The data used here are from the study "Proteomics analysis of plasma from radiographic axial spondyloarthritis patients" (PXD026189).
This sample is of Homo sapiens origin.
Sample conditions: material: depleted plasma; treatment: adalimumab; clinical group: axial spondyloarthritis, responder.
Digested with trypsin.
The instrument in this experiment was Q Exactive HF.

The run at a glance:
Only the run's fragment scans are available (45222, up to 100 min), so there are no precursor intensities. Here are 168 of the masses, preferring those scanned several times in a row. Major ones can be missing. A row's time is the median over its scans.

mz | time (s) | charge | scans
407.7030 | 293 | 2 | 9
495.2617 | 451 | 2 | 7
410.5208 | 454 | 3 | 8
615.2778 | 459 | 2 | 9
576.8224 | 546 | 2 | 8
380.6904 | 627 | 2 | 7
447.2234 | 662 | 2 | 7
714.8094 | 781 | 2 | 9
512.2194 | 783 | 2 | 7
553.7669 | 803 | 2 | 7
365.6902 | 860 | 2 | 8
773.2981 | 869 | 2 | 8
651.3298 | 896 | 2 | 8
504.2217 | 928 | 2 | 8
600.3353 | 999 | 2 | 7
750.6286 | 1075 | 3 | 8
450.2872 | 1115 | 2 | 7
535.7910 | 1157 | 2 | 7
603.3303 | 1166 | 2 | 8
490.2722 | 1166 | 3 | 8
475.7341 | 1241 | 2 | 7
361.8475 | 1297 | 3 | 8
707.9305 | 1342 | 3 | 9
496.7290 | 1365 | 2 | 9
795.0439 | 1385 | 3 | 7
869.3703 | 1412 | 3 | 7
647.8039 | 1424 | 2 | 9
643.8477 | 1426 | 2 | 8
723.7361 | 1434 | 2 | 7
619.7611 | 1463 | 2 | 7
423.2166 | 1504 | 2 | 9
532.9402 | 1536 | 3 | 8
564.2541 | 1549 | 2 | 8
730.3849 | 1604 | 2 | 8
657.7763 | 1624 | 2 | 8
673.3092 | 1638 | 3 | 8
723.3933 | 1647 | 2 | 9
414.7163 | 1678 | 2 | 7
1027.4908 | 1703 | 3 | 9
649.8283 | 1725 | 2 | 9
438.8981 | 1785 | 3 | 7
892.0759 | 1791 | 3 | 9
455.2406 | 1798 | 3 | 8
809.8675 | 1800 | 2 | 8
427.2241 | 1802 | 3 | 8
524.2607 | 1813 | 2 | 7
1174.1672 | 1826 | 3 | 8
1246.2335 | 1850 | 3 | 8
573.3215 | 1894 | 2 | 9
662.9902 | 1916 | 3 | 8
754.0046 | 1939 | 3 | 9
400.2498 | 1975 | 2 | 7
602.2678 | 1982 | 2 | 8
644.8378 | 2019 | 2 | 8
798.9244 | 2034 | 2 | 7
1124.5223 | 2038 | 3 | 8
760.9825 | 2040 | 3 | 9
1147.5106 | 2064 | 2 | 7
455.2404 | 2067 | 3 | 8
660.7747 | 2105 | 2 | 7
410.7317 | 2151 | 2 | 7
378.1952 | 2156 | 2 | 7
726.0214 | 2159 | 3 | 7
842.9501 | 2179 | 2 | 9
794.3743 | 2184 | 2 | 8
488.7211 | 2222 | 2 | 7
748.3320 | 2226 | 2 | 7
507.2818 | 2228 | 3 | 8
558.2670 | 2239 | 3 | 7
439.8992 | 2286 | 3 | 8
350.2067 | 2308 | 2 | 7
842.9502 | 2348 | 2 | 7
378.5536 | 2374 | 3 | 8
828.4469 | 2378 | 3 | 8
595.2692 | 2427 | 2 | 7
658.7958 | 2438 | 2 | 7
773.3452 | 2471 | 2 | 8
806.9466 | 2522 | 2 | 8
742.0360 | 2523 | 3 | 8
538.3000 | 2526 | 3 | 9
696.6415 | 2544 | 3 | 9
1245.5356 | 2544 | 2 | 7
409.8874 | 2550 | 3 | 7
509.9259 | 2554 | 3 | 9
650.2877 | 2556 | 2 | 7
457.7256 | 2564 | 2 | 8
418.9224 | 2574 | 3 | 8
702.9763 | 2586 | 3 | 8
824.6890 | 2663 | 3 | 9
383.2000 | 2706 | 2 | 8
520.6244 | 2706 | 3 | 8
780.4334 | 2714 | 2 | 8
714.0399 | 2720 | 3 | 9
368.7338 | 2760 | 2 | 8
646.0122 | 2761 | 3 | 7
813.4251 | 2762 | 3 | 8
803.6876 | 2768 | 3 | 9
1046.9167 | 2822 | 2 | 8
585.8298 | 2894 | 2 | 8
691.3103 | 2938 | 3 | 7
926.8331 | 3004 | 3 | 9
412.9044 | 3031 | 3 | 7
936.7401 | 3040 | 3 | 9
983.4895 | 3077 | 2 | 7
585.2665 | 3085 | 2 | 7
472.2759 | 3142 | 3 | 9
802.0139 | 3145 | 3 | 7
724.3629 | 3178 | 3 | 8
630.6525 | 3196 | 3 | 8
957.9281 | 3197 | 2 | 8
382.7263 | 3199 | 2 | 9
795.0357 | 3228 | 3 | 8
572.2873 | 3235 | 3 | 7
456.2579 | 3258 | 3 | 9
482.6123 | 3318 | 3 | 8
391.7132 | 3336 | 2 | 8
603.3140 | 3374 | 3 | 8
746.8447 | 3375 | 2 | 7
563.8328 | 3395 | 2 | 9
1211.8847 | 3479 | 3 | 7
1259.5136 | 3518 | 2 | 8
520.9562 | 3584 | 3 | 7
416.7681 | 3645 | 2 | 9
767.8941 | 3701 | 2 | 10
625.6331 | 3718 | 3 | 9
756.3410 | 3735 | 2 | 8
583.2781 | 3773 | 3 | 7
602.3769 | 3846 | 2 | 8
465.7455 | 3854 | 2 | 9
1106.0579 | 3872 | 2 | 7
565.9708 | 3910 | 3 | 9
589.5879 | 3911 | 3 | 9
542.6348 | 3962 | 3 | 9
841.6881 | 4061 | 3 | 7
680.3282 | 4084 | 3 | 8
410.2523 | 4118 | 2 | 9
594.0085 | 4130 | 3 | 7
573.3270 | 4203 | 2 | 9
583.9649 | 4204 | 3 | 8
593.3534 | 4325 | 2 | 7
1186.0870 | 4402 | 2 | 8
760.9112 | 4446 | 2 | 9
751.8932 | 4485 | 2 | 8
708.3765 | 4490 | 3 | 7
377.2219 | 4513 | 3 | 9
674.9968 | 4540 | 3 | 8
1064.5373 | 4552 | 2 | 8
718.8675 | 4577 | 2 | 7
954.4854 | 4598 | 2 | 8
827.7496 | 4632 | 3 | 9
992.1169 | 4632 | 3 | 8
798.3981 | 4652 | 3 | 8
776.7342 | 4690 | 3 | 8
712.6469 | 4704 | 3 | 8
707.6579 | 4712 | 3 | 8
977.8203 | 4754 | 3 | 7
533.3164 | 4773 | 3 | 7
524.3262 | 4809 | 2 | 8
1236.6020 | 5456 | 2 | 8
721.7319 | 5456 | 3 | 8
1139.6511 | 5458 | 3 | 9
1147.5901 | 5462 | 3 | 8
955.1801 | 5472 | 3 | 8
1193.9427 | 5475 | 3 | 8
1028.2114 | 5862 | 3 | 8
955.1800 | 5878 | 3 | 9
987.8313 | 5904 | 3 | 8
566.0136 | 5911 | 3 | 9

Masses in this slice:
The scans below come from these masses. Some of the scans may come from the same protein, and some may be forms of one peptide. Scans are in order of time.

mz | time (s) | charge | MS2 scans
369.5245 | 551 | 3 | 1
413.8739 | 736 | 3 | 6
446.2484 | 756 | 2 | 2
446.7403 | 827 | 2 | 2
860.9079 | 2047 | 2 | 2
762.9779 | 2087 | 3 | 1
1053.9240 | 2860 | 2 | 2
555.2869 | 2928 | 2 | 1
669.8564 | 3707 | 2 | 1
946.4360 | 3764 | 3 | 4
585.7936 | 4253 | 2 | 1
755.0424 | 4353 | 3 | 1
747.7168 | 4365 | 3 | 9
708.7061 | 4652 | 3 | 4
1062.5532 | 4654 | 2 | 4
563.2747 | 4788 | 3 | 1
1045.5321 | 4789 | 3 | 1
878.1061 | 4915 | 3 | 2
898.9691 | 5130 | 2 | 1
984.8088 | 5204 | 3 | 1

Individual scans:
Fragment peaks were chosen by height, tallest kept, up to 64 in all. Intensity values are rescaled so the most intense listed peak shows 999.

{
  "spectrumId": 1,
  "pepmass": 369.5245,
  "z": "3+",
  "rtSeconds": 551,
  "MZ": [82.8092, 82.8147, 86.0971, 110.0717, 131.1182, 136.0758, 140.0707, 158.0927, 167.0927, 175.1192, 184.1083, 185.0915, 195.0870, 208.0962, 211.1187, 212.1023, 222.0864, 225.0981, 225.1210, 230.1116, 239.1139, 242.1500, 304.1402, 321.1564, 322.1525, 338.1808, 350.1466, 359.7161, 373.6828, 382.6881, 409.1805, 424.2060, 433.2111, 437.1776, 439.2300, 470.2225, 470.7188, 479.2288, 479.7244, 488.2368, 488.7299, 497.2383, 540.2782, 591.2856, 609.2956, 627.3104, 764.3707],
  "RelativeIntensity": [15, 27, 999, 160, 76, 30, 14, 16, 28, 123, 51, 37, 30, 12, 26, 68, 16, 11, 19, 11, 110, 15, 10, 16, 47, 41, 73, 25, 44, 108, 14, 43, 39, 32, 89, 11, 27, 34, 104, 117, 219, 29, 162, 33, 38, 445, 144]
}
Match: IQTHSTTYR
Estimated confidence: 99%
Alternative assignments: none
Source protein: Coagulation factor XIII B chain (F13B, P05160)
Fragment annotation: 175.1192 y1, 338.1808 y2, 439.2300 y3, 540.2782 y4, 627.3104 y5, 764.3707 y6, 382.6881 y6^2, 433.2111 y7^2, 497.2383 y8^2, 242.1500 b2, 158.0927 y1-NH3, 321.1564 y2-NH3, 609.2956 y5-H2O, 373.6828 y6-H2O^2, 424.2060 y7-H2O^2, 488.2368 y8-H2O^2, 488.7299 y8-NH3^2, 225.1210 b2-NH3, 211.1187 internal TH-CO, 212.1023 internal QT-H2O, 225.0981 internal HS, 230.1116 internal QT, 239.1139 internal TH, 86.0971 immonium L/I, 110.0717 immonium H, 136.0758 immonium Y

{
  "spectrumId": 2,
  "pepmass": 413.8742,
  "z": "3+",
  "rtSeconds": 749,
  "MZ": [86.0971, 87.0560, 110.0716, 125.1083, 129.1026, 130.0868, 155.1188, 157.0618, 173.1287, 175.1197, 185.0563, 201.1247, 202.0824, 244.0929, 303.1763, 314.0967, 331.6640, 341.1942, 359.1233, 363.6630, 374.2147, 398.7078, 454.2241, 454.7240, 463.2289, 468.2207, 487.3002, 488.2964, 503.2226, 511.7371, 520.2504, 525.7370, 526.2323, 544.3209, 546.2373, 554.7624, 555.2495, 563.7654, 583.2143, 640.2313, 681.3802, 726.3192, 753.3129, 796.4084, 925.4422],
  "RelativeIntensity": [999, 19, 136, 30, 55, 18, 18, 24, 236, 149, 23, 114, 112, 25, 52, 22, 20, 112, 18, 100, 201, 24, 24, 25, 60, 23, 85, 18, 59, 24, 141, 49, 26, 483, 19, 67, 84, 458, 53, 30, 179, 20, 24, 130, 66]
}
Match: LSNEN[+0.9840]HGIAQR
Estimated confidence: 99%
Alternative assignments: none
Source protein: Inter-alpha-trypsin inhibitor heavy chain H2 (ITIH2, P19823)
Fragment annotation: 175.1197 y1, 303.1763 y2, 374.2147 y3, 487.3002 y4, 544.3209 y5, 681.3802 y6, 341.1942 y6^2, 796.4084 y7, 398.7078 y7^2, 925.4422 y8, 463.2289 y8^2, 520.2504 y9^2, 563.7654 y10^2, 201.1247 b2, 753.3129 b7, 454.2241 y8-H2O^2, 511.7371 y9-NH3^2, 554.7624 y10-H2O^2, 555.2495 y10-NH3^2, 173.1287 a2, 202.0824 internal SN, 244.0929 internal NE, 359.1233 internal NEN[+0.9840], 86.0971 immonium L/I, 87.0560 immonium N, 110.0716 immonium H, 454.7240 y8-H2O^2 M+1

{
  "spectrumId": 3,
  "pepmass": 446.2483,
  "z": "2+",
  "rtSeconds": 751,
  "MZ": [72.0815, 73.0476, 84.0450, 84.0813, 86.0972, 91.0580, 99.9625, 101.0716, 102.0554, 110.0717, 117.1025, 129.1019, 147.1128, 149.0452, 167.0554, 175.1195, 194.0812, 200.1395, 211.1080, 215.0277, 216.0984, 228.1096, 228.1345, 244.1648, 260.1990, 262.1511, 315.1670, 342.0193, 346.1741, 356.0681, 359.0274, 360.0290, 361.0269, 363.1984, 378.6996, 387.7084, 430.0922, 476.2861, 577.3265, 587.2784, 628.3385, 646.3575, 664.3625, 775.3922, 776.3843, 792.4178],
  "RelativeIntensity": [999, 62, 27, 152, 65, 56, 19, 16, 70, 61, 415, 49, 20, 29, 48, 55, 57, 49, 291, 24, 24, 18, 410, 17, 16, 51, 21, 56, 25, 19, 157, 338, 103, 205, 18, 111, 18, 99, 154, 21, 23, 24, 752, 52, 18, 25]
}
Match: VQSTITSR
Estimated confidence: 99%
Alternative assignments: none
Source protein: Inter-alpha-trypsin inhibitor heavy chain H2 (ITIH2, P19823)
Fragment annotation: 175.1195 y1, 262.1511 y2, 363.1984 y3, 476.2861 y4, 577.3265 y5, 664.3625 y6, 792.4178 y7, 228.1345 b2, 315.1670 b3, 346.1741 y3-NH3, 646.3575 y6-H2O, 775.3922 y7-NH3, 387.7084 y7-H2O^2, 211.1080 b2-NH3, 200.1395 a2, 216.0984 internal QS, 72.0815 immonium V, 84.0450 immonium Q-NH3, 86.0972 immonium L/I, 101.0716 immonium Q

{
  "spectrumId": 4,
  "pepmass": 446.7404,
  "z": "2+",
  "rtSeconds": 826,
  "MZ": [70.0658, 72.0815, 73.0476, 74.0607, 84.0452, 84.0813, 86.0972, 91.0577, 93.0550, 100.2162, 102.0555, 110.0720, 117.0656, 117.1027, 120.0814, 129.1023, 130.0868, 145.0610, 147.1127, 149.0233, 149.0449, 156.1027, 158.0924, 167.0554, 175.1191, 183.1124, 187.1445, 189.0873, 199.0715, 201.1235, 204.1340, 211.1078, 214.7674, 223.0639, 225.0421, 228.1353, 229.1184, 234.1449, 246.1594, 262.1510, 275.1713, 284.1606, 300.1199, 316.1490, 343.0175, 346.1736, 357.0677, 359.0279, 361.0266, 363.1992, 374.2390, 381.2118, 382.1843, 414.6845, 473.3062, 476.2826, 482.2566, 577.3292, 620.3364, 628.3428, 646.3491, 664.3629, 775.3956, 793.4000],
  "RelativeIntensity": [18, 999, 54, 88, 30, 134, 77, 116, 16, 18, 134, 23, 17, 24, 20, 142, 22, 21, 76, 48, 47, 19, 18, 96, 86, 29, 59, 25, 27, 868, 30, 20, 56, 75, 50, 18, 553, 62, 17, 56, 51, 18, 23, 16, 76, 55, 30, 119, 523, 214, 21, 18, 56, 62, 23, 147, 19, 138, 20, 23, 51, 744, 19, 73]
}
Compared with scan 3, this peptide measures about 0.98 Da heavier. Recurring here: scan 3's y1, y2, y3, y4, y5 and y6. Shifted by that mass: scan 3's b2 to 229.1184, b3 to 316.1490, y7 to 793.4000.
Match: VQ[+0.9840]STITSR
Estimated confidence: 99%
Alternative assignments: none
Source protein: Inter-alpha-trypsin inhibitor heavy chain H2 (ITIH2, P19823)
Fragment annotation: 175.1191 y1, 262.1510 y2, 363.1992 y3, 476.2826 y4, 577.3292 y5, 664.3629 y6, 793.4000 y7, 229.1184 b2, 316.1490 b3, 158.0924 y1-NH3, 346.1736 y3-NH3, 646.3491 y6-H2O, 775.3956 y7-H2O, 211.1078 b2-H2O, 201.1235 a2, 189.0873 internal ST, 72.0815 immonium V, 74.0607 immonium T, 86.0972 immonium L/I

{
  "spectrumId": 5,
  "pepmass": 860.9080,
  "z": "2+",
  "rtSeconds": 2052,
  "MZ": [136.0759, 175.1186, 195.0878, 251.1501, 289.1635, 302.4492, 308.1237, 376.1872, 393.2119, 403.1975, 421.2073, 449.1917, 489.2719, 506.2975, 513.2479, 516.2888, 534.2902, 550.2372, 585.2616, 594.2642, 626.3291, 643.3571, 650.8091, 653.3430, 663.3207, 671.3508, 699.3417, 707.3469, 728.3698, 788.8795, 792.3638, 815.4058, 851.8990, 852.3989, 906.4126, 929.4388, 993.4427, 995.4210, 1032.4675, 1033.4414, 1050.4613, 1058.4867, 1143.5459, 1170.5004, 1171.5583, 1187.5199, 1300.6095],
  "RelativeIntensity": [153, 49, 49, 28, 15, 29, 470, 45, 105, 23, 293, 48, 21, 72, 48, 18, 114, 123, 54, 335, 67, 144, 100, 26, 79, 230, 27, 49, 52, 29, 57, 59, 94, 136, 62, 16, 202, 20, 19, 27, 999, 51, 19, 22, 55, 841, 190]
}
Match: SGYLLHGSNEITC[+57.0215]NR
Estimated confidence: 99%
Alternative assignments: none
Source protein: Coagulation factor XIII B chain (F13B, P05160)
Fragment annotation: 175.1186 y1, 289.1635 y2, 449.1917 y3, 550.2372 y4, 663.3207 y5, 792.3638 y6, 906.4126 y7, 993.4427 y8, 1050.4613 y9, 1187.5199 y10, 594.2642 y10^2, 1300.6095 y11, 650.8091 y11^2, 707.3469 y12^2, 788.8795 y13^2, 308.1237 b3, 421.2073 b4, 534.2902 b5, 671.3508 b6, 728.3698 b7, 815.4058 b8, 929.4388 b9, 1058.4867 b10, 1171.5583 b11, 1033.4414 y9-NH3, 1170.5004 y10-NH3, 585.2616 y10-H2O^2, 403.1975 b4-H2O, 653.3430 b6-H2O, 393.2119 a4, 506.2975 a5, 643.3571 a6, 851.8990 precursor-H2O^2, 852.3989 precursor-NH3^2, 195.0878 internal HG, 251.1501 internal LH, 136.0759 immonium Y

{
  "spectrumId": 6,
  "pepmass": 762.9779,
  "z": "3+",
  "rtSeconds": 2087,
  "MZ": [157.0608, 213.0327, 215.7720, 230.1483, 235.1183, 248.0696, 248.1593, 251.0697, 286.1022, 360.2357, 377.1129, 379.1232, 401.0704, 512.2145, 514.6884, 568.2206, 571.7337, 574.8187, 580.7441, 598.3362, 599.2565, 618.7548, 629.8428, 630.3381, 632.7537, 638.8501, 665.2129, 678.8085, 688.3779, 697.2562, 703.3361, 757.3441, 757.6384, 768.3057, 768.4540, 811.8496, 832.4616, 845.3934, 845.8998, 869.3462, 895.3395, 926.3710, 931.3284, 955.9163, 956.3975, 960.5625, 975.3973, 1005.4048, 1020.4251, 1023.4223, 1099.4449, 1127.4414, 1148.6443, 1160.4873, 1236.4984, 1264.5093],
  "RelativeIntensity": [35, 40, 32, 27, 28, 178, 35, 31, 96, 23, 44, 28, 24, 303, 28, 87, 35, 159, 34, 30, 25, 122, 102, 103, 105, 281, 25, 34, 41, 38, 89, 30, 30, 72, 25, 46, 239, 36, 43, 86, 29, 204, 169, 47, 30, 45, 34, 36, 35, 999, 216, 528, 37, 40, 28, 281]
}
Match: no peptide assigned

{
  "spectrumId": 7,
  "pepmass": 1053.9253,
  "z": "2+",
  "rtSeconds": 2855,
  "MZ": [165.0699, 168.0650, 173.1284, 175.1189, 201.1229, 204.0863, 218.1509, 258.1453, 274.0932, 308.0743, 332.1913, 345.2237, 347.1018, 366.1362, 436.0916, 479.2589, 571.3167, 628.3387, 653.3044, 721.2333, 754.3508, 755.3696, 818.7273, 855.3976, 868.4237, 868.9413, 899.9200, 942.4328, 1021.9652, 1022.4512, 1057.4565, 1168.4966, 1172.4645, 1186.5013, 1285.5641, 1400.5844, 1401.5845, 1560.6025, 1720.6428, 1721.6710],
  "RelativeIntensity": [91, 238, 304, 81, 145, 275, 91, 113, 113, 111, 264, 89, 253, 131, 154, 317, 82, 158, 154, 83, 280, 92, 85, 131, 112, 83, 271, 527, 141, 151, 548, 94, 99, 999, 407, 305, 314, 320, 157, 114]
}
Match: SLGEC[+57.0215]C[+57.0215]DVEDSTTC[+71.0371]FNAK
Estimated confidence: 90%
Alternative assignments: none
Source protein: Vitamin D-binding protein (GC, P02774)
Fragment annotation: 218.1509 y2, 332.1913 y3, 479.2589 y4, 653.3044 y5, 754.3508 y6, 855.3976 y7, 942.4328 y8, 1057.4565 y9, 1186.5013 y10, 1285.5641 y11, 1400.5844 y12, 1560.6025 y13, 1720.6428 y14, 201.1229 b2, 258.1453 b3, 1168.4966 y10-H2O, 173.1284 a2, 347.1018 internal GEC[+57.0215], 436.0916 internal C[+57.0215]C[+57.0215]D, 1401.5845 y12 M+1

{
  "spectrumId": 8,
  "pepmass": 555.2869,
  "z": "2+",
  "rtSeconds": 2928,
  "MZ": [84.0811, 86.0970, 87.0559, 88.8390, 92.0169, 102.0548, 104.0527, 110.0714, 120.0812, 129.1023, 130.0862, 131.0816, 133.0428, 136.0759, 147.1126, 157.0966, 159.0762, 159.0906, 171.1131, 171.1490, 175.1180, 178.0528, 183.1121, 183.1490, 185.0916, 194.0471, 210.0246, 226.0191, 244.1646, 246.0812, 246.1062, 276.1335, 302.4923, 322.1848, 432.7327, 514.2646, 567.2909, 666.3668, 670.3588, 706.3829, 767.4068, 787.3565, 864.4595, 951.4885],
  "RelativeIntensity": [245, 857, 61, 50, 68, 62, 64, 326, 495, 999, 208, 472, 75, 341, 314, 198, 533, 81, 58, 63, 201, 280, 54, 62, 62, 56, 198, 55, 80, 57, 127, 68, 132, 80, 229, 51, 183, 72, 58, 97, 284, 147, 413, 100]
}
Match: SASPTVC[+57.0215]FLK
Estimated confidence: 99%
Alternative assignments: none
Source protein: Vitamin D-binding protein (GC, P02774)
Fragment annotation: 147.1126 y1, 567.2909 y4, 666.3668 y5, 767.4068 y6, 864.4595 y7, 432.7327 y7^2, 951.4885 y8, 159.0762 b2, 246.1062 b3, 129.1023 y1-H2O, 130.0862 y1-NH3, 131.0816 a2, 157.0966 internal SP-CO, 185.0916 internal SP, 84.0811 immonium K-NH3, 86.0970 immonium L/I, 120.0812 immonium F, 133.0428 immonium C(cam)

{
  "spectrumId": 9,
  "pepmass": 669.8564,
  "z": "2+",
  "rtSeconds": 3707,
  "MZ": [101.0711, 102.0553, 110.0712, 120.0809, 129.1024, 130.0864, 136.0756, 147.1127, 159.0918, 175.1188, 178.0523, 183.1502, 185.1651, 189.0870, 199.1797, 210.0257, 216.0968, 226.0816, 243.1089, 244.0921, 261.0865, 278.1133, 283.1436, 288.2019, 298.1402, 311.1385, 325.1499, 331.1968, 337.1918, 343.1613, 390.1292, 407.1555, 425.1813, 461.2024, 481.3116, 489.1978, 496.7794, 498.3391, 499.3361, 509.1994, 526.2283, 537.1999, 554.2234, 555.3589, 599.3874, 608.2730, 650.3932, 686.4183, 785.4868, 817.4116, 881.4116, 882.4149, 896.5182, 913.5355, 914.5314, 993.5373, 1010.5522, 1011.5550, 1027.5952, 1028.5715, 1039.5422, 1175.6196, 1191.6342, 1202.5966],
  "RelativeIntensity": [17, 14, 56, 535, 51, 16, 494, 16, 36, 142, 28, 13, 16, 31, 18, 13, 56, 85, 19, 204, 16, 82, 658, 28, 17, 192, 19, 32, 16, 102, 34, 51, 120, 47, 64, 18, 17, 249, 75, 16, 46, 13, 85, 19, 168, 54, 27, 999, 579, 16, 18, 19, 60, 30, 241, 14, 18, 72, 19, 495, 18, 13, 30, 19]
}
Match: FYNQ[+0.9840]VSTPLLR
Estimated confidence: 99%
Alternative assignments: none
Source protein: Inter-alpha-trypsin inhibitor heavy chain H2 (ITIH2, P19823)
Fragment annotation: 175.1188 y1, 288.2019 y2, 498.3391 y4, 599.3874 y5, 686.4183 y6, 785.4868 y7, 914.5314 y8, 1028.5715 y9, 1191.6342 y10, 311.1385 b2, 425.1813 b3, 554.2234 b4, 481.3116 y4-NH3, 896.5182 y8-H2O, 1010.5522 y9-H2O, 537.1999 b4-NH3, 283.1436 a2, 526.2283 a4, 189.0870 internal ST, 216.0968 internal NQ[+0.9840]-CO, 244.0921 internal NQ[+0.9840], 278.1133 internal YN, 343.1613 internal NQ[+0.9840]V, 407.1555 internal YNQ[+0.9840], 120.0809 immonium F, 136.0756 immonium Y

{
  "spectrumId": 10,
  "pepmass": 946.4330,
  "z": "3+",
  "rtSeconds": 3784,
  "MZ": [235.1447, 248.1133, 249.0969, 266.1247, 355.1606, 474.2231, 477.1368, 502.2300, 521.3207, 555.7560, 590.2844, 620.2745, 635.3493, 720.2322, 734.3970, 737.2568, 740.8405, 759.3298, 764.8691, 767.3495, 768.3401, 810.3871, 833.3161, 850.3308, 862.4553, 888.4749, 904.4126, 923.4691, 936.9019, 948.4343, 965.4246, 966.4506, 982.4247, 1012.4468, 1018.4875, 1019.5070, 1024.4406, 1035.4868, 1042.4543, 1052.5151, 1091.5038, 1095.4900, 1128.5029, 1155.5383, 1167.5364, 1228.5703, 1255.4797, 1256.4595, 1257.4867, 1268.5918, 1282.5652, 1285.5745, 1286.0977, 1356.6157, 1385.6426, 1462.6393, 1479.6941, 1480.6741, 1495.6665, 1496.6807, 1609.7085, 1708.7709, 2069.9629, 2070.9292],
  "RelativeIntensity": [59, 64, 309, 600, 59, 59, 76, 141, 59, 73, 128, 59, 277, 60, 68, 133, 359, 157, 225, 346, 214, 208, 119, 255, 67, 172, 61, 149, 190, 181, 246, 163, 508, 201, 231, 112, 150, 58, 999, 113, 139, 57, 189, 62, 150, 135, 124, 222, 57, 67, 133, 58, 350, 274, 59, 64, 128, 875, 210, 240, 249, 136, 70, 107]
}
Match: HQPQEFPTYVEPTN[+0.9840]DEIC[+57.0215]EAFRK as its M+1 isotope
Estimated confidence: 90%
Alternative assignments: none
Source protein: Vitamin D-binding protein (GC, P02774)
Fragment annotation: 521.3207 y4, 810.3871 y6, 923.4691 y7, 1052.5151 y8, 1167.5364 y9, 1282.5652 y10, 1480.6741 y12, 740.8405 y12^2, 1609.7085 y13, 1708.7709 y14, 2069.9629 y17, 1035.4868 y17^2, 1286.0977 y21^2, 266.1247 b2, 620.2745 b5, 767.3495 b6, 1128.5029 b9, 1356.6157 b11, 1462.6393 y12-H2O, 1228.5703 y20-H2O^2, 248.1133 b2-H2O, 249.0969 b2-NH3, 948.4343 b8-NH3, 474.2231 b8-H2O^2, 555.7560 b9-H2O^2, 355.1606 internal PQE, 502.2300 internal PQEF

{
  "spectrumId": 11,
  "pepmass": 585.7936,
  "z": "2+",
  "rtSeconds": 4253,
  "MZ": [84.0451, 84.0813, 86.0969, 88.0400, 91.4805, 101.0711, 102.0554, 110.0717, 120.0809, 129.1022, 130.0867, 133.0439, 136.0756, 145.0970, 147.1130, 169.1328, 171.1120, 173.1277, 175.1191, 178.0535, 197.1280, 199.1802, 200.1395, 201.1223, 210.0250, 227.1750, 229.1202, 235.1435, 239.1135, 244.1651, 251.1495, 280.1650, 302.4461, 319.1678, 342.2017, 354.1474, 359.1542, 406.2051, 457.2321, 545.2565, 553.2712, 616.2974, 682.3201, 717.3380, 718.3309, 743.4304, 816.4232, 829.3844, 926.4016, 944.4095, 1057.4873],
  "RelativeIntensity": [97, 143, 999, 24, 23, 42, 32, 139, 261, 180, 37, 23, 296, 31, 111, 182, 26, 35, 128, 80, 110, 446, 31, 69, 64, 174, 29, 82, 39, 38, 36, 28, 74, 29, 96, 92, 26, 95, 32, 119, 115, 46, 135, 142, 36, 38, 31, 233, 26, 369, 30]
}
Match: LLDFEFSSGR
Estimated confidence: 99%
Alternative assignments: none
Source protein: GDH/6PGL endoplasmic bifunctional protein (H6PD, O95479)
Fragment annotation: 175.1191 y1, 319.1678 y3, 406.2051 y4, 553.2712 y5, 682.3201 y6, 829.3844 y7, 944.4095 y8, 1057.4873 y9, 227.1750 b2, 342.2017 b3, 926.4016 y8-H2O, 199.1802 a2, 201.1223 internal LD-CO, 229.1202 internal LD, 84.0451 immonium E-H2O, 86.0969 immonium L/I, 88.0400 immonium D, 102.0554 immonium E, 120.0809 immonium F

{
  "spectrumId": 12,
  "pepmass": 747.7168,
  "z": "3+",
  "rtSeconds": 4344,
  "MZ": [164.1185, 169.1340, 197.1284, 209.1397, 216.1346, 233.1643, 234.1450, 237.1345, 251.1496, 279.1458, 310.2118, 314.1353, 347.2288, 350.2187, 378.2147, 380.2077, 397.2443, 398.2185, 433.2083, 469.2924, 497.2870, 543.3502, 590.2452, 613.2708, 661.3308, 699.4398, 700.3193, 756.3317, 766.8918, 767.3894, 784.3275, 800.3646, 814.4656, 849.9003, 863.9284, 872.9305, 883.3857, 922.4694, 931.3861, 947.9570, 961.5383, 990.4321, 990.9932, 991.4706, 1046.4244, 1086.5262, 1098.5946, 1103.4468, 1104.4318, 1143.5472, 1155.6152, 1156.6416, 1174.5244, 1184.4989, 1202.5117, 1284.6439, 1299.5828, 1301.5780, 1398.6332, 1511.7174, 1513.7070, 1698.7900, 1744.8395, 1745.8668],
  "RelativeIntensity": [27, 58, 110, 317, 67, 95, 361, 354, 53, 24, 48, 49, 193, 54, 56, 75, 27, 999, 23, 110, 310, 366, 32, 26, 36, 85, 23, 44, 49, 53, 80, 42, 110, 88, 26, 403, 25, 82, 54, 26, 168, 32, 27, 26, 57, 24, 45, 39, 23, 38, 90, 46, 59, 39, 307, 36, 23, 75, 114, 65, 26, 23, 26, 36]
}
Match: FLHVPDTFEGHFDGVPVISK
Estimated confidence: 99%
Alternative assignments: none
Source protein: Inter-alpha-trypsin inhibitor heavy chain H2 (ITIH2, P19823)
Fragment annotation: 234.1450 y2, 347.2288 y3, 543.3502 y5, 699.4398 y7, 814.4656 y8, 961.5383 y9, 1098.5946 y10, 1155.6152 y11, 766.8918 y14^2, 1744.8395 y16, 872.9305 y16^2, 922.4694 y17^2, 990.9932 y18^2, 398.2185 b3, 497.2870 b4, 1086.5262 b9, 1143.5472 b10, 800.3646 b14^2, 1698.7900 b15, 849.9003 b15^2, 947.9570 b17^2, 216.1346 y2-H2O, 863.9284 y16-H2O^2, 380.2077 b3-H2O, 233.1643 a2, 469.2924 a4, 169.1340 internal VP-CO, 197.1284 internal VP, 209.1397 internal HV-CO, 237.1345 internal HV, 251.1496 internal LH, 310.2118 internal PVI, 314.1353 internal PDT, 350.2187 internal LHV, 397.2443 internal PVIS, 590.2452 internal PDTFE, 767.3894 y14^2 M+1

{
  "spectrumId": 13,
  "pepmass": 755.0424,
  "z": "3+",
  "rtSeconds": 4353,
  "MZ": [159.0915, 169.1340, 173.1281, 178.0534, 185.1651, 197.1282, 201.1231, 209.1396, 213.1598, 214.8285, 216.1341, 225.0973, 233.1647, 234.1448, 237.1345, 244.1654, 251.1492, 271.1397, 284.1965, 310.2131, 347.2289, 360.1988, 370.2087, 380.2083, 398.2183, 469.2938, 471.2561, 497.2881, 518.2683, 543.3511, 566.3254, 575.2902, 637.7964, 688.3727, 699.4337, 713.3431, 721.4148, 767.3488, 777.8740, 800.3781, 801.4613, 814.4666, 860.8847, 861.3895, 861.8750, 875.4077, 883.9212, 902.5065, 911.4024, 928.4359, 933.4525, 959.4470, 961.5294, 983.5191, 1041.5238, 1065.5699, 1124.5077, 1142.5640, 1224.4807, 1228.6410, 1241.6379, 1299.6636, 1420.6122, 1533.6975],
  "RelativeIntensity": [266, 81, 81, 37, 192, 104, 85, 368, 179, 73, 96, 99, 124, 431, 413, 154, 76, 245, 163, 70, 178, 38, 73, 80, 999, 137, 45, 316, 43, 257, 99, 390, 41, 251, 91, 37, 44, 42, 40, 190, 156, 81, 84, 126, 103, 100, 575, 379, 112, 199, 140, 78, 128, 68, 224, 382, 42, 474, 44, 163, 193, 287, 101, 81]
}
Match: FLHVPDTFEGHFDGVPVISK plus a sodium ion in place of a proton (+21.982 Da), site not determined
Estimated confidence: 40%
Alternative assignments: none
Source protein: Inter-alpha-trypsin inhibitor heavy chain H2 (ITIH2, P19823), if the peptide is right
Fragment annotation: 234.1448 y2, 347.2289 y3, 543.3511 y5, 699.4337 y7, 983.5191 y9, 777.8740 y14^2, 883.9212 y16^2, 933.4525 y17^2, 398.2183 b3, 497.2881 b4, 860.8847 b15^2, 216.1341 y2-H2O, 875.4077 y16-NH3^2, 380.2083 b3-H2O, 233.1647 a2, 469.2938 a4, 310.2131 internal PVI, 861.3895 b15^2 M+1

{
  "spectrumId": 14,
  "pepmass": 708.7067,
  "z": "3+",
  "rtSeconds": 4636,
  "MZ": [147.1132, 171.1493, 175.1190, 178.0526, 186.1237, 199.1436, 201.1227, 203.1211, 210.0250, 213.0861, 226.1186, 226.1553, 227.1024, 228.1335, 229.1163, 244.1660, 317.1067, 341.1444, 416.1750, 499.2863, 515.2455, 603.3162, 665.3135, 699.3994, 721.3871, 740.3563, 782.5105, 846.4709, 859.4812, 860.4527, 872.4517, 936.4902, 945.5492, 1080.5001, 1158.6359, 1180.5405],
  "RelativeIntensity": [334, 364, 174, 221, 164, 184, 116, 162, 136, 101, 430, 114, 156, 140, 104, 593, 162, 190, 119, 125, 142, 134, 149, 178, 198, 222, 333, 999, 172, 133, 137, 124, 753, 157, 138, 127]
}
Match: VVN[+0.9840]NSPQPQNVVFDVQIPK as its M+1 isotope
Estimated confidence: 40%
Alternative assignments: VVNN[+0.9840]SPQPQ[+0.9840]NVVFDVQIPK [15%]; VVN[+0.9840]NSPQPQ[+0.9840]NVVFDVQIPK [15%]; VVNN[+0.9840]SPQPQN[+0.9840]VVFDVQIPK [5%]
Source protein: Inter-alpha-trypsin inhibitor heavy chain H2 (ITIH2, P19823), if the peptide is right
Fragment annotation, assuming the first: 147.1132 y1, 244.1660 y2, 699.3994 y6, 846.4709 y7, 945.5492 y8, 1158.6359 y10, 199.1436 b2, 515.2455 b5, 740.3563 b7, 226.1553 y2-H2O, 171.1493 a2, 226.1186 internal PQ, 228.1335 internal VQ, 317.1067 internal N[+0.9840]NS, 416.1750 internal VN[+0.9840]NS

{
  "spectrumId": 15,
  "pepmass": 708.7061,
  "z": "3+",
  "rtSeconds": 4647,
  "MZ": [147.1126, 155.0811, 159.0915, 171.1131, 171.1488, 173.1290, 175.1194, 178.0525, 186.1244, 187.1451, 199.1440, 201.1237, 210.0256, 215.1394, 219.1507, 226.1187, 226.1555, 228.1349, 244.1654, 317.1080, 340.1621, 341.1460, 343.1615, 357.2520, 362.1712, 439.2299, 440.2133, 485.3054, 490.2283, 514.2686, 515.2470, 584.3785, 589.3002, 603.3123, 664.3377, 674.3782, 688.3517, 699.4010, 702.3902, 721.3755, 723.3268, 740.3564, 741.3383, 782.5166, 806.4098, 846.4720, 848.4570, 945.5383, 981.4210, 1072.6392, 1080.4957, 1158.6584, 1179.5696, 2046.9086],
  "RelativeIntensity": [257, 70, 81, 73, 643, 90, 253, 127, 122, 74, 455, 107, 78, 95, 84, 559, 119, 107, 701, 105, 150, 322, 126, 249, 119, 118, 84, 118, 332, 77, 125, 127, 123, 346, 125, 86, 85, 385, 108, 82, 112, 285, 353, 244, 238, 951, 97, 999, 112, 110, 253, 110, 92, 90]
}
Match: VVNN[+0.9840]SPQ[+0.9840]PQNVVFDVQIPK
Estimated confidence: 25%
Alternative assignments: VVN[+0.9840]NSPQ[+0.9840]PQNVVFDVQIPK [20%]; VVNN[+0.9840]SPQPQ[+0.9840]NVVFDVQIPK [20%]; VVN[+0.9840]NSPQPQ[+0.9840]NVVFDVQIPK [15%]
Source protein: Inter-alpha-trypsin inhibitor heavy chain H2 (ITIH2, P19823), if the peptide is right
Fragment annotation, assuming the first: 147.1126 y1, 244.1654 y2, 357.2520 y3, 485.3054 y4, 584.3785 y5, 699.4010 y6, 846.4720 y7, 945.5383 y8, 1158.6584 y10, 199.1440 b2, 515.2470 b5, 741.3383 b7, 1080.4957 b10, 1179.5696 b11, 226.1555 y2-H2O, 723.3268 b7-H2O, 171.1488 a2, 226.1187 internal PQ, 228.1349 internal VQ, 317.1080 internal NN[+0.9840]S, 340.1621 internal PQN, 343.1615 internal DVQ, 362.1712 internal VFD, 439.2299 internal PQNV, 490.2283 internal FDVQ

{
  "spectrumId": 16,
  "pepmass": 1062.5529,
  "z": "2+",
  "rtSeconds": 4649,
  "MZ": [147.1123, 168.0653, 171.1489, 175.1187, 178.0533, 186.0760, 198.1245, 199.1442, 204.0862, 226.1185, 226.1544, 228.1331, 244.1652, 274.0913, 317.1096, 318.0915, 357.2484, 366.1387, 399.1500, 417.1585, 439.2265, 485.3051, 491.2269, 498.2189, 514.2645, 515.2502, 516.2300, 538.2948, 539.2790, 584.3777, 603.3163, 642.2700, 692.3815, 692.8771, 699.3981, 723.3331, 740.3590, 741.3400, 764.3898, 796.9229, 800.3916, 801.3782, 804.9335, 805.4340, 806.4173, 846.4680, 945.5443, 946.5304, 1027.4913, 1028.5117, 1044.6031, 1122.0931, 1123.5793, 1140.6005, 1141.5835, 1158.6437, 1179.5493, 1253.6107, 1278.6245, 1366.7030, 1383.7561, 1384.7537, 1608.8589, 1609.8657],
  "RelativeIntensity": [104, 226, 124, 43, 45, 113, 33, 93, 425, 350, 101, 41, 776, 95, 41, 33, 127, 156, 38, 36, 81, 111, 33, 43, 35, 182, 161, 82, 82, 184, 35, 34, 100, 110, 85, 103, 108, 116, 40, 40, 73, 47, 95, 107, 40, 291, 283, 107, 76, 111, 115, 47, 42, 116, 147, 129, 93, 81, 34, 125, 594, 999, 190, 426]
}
Match: VVN[+0.9840]NSPQ[+0.9840]PQNVVFDVQIPK
Estimated confidence: 35%
Alternative assignments: VVN[+0.9840]N[+0.9840]SPQPQNVVFDVQIPK [30%]; VVN[+0.9840]NSPQPQ[+0.9840]NVVFDVQIPK [15%]; VVNN[+0.9840]SPQ[+0.9840]PQNVVFDVQIPK [10%]
Source protein: Inter-alpha-trypsin inhibitor heavy chain H2 (ITIH2, P19823)
Fragment annotation, assuming the first: 147.1123 y1, 244.1652 y2, 357.2484 y3, 485.3051 y4, 584.3777 y5, 699.3981 y6, 846.4680 y7, 945.5443 y8, 1044.6031 y9, 1158.6437 y10, 1383.7561 y12, 692.3815 y12^2, 1609.8657 y14, 805.4340 y14^2, 199.1442 b2, 515.2502 b5, 741.3400 b7, 1179.5493 b11, 1278.6245 b12, 226.1544 y2-H2O, 796.9229 y14-NH3^2, 498.2189 b5-NH3, 723.3331 b7-H2O, 171.1489 a2, 198.1245 internal PQ-CO, 226.1185 internal PQ, 228.1331 internal VQ, 317.1096 internal N[+0.9840]NS, 439.2265 internal PQNV, 538.2948 internal PQNVV, 692.8771 y12^2 M+1, 1384.7537 y12 M+1

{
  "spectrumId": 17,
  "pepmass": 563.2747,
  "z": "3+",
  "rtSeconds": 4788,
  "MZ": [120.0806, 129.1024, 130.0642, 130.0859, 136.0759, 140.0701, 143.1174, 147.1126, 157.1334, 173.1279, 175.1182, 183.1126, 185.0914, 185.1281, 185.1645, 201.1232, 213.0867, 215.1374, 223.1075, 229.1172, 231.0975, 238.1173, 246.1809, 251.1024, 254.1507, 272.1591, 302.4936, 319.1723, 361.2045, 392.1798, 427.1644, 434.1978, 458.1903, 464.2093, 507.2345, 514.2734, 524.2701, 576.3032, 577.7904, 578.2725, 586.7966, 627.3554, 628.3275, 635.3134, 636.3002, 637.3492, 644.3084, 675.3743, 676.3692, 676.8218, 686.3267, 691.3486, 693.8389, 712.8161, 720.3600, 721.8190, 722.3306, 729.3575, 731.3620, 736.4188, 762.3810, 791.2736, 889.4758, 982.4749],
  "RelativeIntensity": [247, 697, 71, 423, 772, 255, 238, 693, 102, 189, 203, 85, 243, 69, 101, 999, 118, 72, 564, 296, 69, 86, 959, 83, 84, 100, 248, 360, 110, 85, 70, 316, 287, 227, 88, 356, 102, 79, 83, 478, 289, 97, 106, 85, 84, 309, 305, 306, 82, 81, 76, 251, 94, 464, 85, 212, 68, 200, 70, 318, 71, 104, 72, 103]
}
Match: ETAVDGELVVLYDVK with a calcium ion in place of two protons (+37.947 Da) (unlocalised)
Estimated confidence: 90%
Alternative assignments: none
Source protein: Inter-alpha-trypsin inhibitor heavy chain H2 (ITIH2, P19823)
Fragment annotation: 147.1126 y1, 246.1809 y2, 361.2045 y3, 524.2701 y4, 637.3492 y5, 736.4188 y6, 586.7966 y10^2, 644.3084 y11^2, 693.8389 y12^2, 729.3575 y13^2, 231.0975 b2, 129.1024 y1-H2O, 130.0859 y1-NH3, 577.7904 y10-H2O^2, 578.2725 y10-NH3^2, 635.3134 y11-H2O^2, 720.3600 y13-H2O^2, 213.0867 b2-H2O, 254.1507 internal TAV-H2O, 272.1591 internal TAV, 392.1798 internal LYD, 136.0759 immonium Y

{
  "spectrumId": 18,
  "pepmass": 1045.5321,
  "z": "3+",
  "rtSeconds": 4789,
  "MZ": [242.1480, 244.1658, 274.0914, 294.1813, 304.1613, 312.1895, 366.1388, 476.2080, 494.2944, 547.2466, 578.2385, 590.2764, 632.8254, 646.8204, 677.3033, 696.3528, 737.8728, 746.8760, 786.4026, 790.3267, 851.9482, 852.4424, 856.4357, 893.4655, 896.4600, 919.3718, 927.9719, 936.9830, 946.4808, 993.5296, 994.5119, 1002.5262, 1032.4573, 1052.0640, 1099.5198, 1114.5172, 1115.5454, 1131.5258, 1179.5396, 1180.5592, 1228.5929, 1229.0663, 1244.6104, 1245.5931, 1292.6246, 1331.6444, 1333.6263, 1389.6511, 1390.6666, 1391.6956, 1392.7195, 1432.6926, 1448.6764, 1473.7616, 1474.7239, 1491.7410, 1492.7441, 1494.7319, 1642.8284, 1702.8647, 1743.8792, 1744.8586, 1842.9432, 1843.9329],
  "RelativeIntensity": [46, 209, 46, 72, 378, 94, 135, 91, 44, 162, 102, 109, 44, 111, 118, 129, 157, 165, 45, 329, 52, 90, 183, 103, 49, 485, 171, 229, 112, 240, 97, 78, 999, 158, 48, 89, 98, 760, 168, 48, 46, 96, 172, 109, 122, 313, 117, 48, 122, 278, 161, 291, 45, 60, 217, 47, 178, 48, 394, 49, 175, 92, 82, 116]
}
Match: SILQ[+0.9840]M[+15.9949]SLDHHIVTPLTSLVIENEAGDER
Estimated confidence: 65%
Alternative assignments: none
Source protein: Inter-alpha-trypsin inhibitor heavy chain H2 (ITIH2, P19823), if the peptide is right
Fragment annotation: 304.1613 y2, 476.2080 y4, 547.2466 y5, 790.3267 y7, 919.3718 y8, 1032.4573 y9, 1131.5258 y10, 1244.6104 y11, 1331.6444 y12, 1432.6926 y13, 1642.8284 y15, 1743.8792 y16, 1842.9432 y17, 1179.5396 b10, 1292.6246 b11, 646.8204 b11^2, 1391.6956 b12, 696.3528 b12^2, 1492.7441 b13, 746.8760 b13^2, 1702.8647 b15, 851.9482 b15^2, 1002.5262 b18^2, 1052.0640 b19^2, 1115.5454 b10-CH4SO, 1474.7239 b13-H2O, 737.8728 b13-H2O^2, 786.4026 b14-H2O^2, 893.4655 b16-H2O^2, 936.9830 b17-H2O^2, 993.5296 b18-H2O^2, 294.1813 internal TPL-H2O, 312.1895 internal TPL, 852.4424 b15^2 M+1, 1843.9329 y17 M+1

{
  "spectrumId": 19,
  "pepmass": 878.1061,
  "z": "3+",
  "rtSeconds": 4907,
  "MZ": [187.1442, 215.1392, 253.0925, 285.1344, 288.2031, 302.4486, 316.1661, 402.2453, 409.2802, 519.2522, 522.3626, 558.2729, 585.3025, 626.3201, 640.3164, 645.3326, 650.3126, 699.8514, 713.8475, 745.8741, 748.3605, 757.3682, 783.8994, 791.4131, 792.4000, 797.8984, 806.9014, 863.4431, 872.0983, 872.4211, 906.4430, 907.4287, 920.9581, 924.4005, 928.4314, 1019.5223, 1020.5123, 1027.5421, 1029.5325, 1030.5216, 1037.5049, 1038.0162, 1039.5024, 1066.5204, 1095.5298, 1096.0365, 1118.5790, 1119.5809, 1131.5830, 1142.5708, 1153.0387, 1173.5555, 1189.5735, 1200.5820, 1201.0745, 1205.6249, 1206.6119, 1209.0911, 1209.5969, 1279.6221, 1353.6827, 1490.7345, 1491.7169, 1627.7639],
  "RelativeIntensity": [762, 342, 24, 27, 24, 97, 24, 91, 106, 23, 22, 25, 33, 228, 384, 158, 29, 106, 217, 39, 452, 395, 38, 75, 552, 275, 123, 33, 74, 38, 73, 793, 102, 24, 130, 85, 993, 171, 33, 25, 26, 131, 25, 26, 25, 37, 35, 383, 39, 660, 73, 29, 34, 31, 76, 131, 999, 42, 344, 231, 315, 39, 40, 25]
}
Match: TILDDLRAEDHFSVIDFNQ[+0.9840]NIR
Estimated confidence: 75%
Alternative assignments: TILDDLRAEDHFSVIDFN[+0.9840]QNIR [20%]
Source protein: Inter-alpha-trypsin inhibitor heavy chain H2 (ITIH2, P19823)
Fragment annotation, assuming the first: 288.2031 y2, 402.2453 y3, 645.3326 y5, 792.4000 y6, 907.4287 y7, 1020.5123 y8, 1119.5809 y9, 1206.6119 y10, 1353.6827 y11, 1490.7345 y12, 745.8741 y12^2, 1038.0162 y17^2, 1095.5298 y18^2, 1153.0387 y19^2, 1209.5969 y20^2, 215.1392 b2, 558.2729 b5, 1027.5421 b9, 1142.5708 b10, 1279.6221 b11, 640.3164 b11^2, 713.8475 b12^2, 757.3682 b13^2, 806.9014 b14^2, 863.4431 b15^2, 920.9581 b16^2, 1189.5735 y10-NH3, 1200.5820 y20-H2O^2, 1201.0745 y20-NH3^2, 748.3605 b13-H2O^2, 797.8984 b14-H2O^2, 187.1442 a2, 872.0983 precursor-H2O^3, 872.4211 precursor-NH3^3, 253.0925 internal DH, 285.1344 internal HF, 1096.0365 y18^2 M+1

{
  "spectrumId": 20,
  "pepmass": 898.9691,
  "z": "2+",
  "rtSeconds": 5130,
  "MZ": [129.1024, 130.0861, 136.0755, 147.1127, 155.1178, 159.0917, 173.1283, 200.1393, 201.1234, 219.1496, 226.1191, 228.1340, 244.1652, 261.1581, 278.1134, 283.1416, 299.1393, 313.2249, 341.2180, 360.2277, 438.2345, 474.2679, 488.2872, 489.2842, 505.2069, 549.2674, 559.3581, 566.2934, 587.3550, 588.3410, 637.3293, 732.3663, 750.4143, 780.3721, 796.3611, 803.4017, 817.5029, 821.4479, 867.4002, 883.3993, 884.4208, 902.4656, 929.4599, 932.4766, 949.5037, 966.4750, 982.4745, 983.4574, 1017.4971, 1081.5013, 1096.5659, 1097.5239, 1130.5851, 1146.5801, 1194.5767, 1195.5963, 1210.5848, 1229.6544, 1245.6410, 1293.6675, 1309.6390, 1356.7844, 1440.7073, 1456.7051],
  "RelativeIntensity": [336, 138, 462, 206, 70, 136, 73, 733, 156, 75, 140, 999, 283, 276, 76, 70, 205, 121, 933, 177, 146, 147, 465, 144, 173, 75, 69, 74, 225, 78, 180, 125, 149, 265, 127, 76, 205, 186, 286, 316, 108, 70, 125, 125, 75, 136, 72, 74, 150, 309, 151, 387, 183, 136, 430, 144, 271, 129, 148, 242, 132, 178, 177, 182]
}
Match: NILFVIDVSGSM[+31.9898]WGVK
Estimated confidence: 85%
Alternative assignments: none
Source protein: Inter-alpha-trypsin inhibitor heavy chain H2 (ITIH2, P19823)
Fragment annotation: 147.1127 y1, 489.2842 y4, 796.3611 y7, 883.3993 y8, 982.4745 y9, 1210.5848 y11, 1309.6390 y12, 1456.7051 y13, 228.1340 b2, 341.2180 b3, 488.2872 b4, 587.3550 b5, 129.1024 y1-H2O, 130.0861 y1-NH3, 200.1393 a2, 313.2249 a3, 559.3581 a5, 360.2277 internal LFV, 159.0917 immonium W

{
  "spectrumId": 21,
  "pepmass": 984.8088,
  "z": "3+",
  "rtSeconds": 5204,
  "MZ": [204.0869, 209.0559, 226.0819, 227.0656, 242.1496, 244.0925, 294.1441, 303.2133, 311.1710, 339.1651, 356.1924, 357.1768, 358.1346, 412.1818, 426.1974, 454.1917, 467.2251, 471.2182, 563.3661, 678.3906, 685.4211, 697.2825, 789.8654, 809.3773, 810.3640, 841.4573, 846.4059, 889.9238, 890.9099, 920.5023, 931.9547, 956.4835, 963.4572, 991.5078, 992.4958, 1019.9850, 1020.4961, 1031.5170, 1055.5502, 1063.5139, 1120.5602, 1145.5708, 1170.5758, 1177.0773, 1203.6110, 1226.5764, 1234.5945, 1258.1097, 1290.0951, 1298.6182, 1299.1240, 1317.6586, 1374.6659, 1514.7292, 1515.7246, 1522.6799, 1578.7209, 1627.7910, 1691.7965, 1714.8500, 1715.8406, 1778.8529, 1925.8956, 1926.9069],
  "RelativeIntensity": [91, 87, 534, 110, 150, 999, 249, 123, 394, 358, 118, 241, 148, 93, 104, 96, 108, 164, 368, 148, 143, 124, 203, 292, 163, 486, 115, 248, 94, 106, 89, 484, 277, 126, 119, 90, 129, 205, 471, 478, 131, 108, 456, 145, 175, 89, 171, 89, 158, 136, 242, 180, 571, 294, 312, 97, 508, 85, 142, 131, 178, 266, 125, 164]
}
Match: ENIQDNISLFSLGM[+15.9949]GFDVDYDFLKR
Estimated confidence: 99%
Alternative assignments: none
Source protein: Inter-alpha-trypsin inhibitor heavy chain H2 (ITIH2, P19823)
Fragment annotation: 303.2133 y2, 563.3661 y4, 678.3906 y5, 841.4573 y6, 956.4835 y7, 1055.5502 y8, 1170.5758 y9, 1317.6586 y10, 789.8654 y13^2, 1691.7965 y14, 846.4059 y14^2, 1778.8529 y15, 889.9238 y15^2, 1925.8956 y16, 963.4572 y16^2, 1063.5139 y18^2, 1177.0773 y20^2, 1234.5945 y21^2, 1298.6182 y22^2, 244.0925 b2, 357.1768 b3, 1514.7292 y13-CH4SO, 1714.8500 y15-CH4SO, 1031.5170 y18-CH4SO^2, 1290.0951 y22-NH3^2, 226.0819 b2-H2O, 227.0656 b2-NH3, 339.1651 b3-H2O, 467.2251 b4-H2O, 697.2825 b6-NH3, 809.3773 b7-H2O, 810.3640 b7-NH3, 242.1496 internal IQ, 356.1924 internal NIQ, 358.1346 internal QDN, 471.2182 internal NIQD, 1299.1240 y22^2 M+1, 1515.7246 y13-CH4SO M+1, 1715.8406 y15-CH4SO M+1, 1926.9069 y16 M+1

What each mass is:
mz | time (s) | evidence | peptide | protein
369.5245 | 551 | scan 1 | IQTHSTTYR | F13B
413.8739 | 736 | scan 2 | LSNEN[+0.9840]HGIAQR | ITIH2
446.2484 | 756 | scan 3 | VQSTITSR | ITIH2
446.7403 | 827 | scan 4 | VQ[+0.9840]STITSR | ITIH2
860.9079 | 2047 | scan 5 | SGYLLHGSNEITC[+57.0215]NR | F13B
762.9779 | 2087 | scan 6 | unlabelled | -
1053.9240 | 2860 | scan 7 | SLGEC[+57.0215]C[+57.0215]DVEDSTTC[+71.0371]FNAK | GC
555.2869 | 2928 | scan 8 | SASPTVC[+57.0215]FLK | GC
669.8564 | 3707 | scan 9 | FYNQ[+0.9840]VSTPLLR | ITIH2
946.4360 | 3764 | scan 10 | HQPQEFPTYVEPTN[+0.9840]DEIC[+57.0215]EAFRK as its M+1 isotope | GC
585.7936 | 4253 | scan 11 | LLDFEFSSGR | H6PD
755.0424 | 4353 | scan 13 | FLHVPDTFEGHFDGVPVISK + a sodium ion in place of a proton (+21.982 Da) (site open) (only a guess) | ITIH2, if the peptide is right
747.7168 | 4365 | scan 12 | FLHVPDTFEGHFDGVPVISK | ITIH2
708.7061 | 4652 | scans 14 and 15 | VVN[+0.9840]NSPQPQNVVFDVQIPK as its M+1 isotope (only a guess) | ITIH2, if the peptide is right
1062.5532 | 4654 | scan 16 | VVN[+0.9840]NSPQ[+0.9840]PQNVVFDVQIPK (site uncertain) | ITIH2
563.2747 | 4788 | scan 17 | ETAVDGELVVLYDVK and a calcium ion in place of two protons (+37.947 Da), position not fixed by the fragments | ITIH2
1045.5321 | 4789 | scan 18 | SILQ[+0.9840]M[+15.9949]SLDHHIVTPLTSLVIENEAGDER (uncertain) | ITIH2, if the peptide is right
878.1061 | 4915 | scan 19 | TILDDLRAEDHFSVIDFNQ[+0.9840]NIR (site uncertain) | ITIH2
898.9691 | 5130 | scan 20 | NILFVIDVSGSM[+31.9898]WGVK | ITIH2
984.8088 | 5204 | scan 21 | ENIQDNISLFSLGM[+15.9949]GFDVDYDFLKR | ITIH2

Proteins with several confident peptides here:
- Scans 1 and 5: 2 peptides of Coagulation factor XIII B chain (F13B, P05160). These scans cover residues 285-293 and 366-380 of its 661 residues.
- Scans 2, 3, 4, 9, 12, 16, 17, 19, 20 and 21: 9 peptides of Inter-alpha-trypsin inhibitor heavy chain H2 (ITIH2, P19823). These scans cover residues 77-84, 94-112, 223-242, 266-280, 310-325, 335-356, 440-475 and 489-499 of its 946 residues. Scans 13, 14, 15 and 18 may belong here too.
- Scans 7, 8 and 10: 3 peptides of Vitamin D-binding protein (GC, P02774). These scans cover residues 128-150, 192-201 and 371-388 of its 474 residues.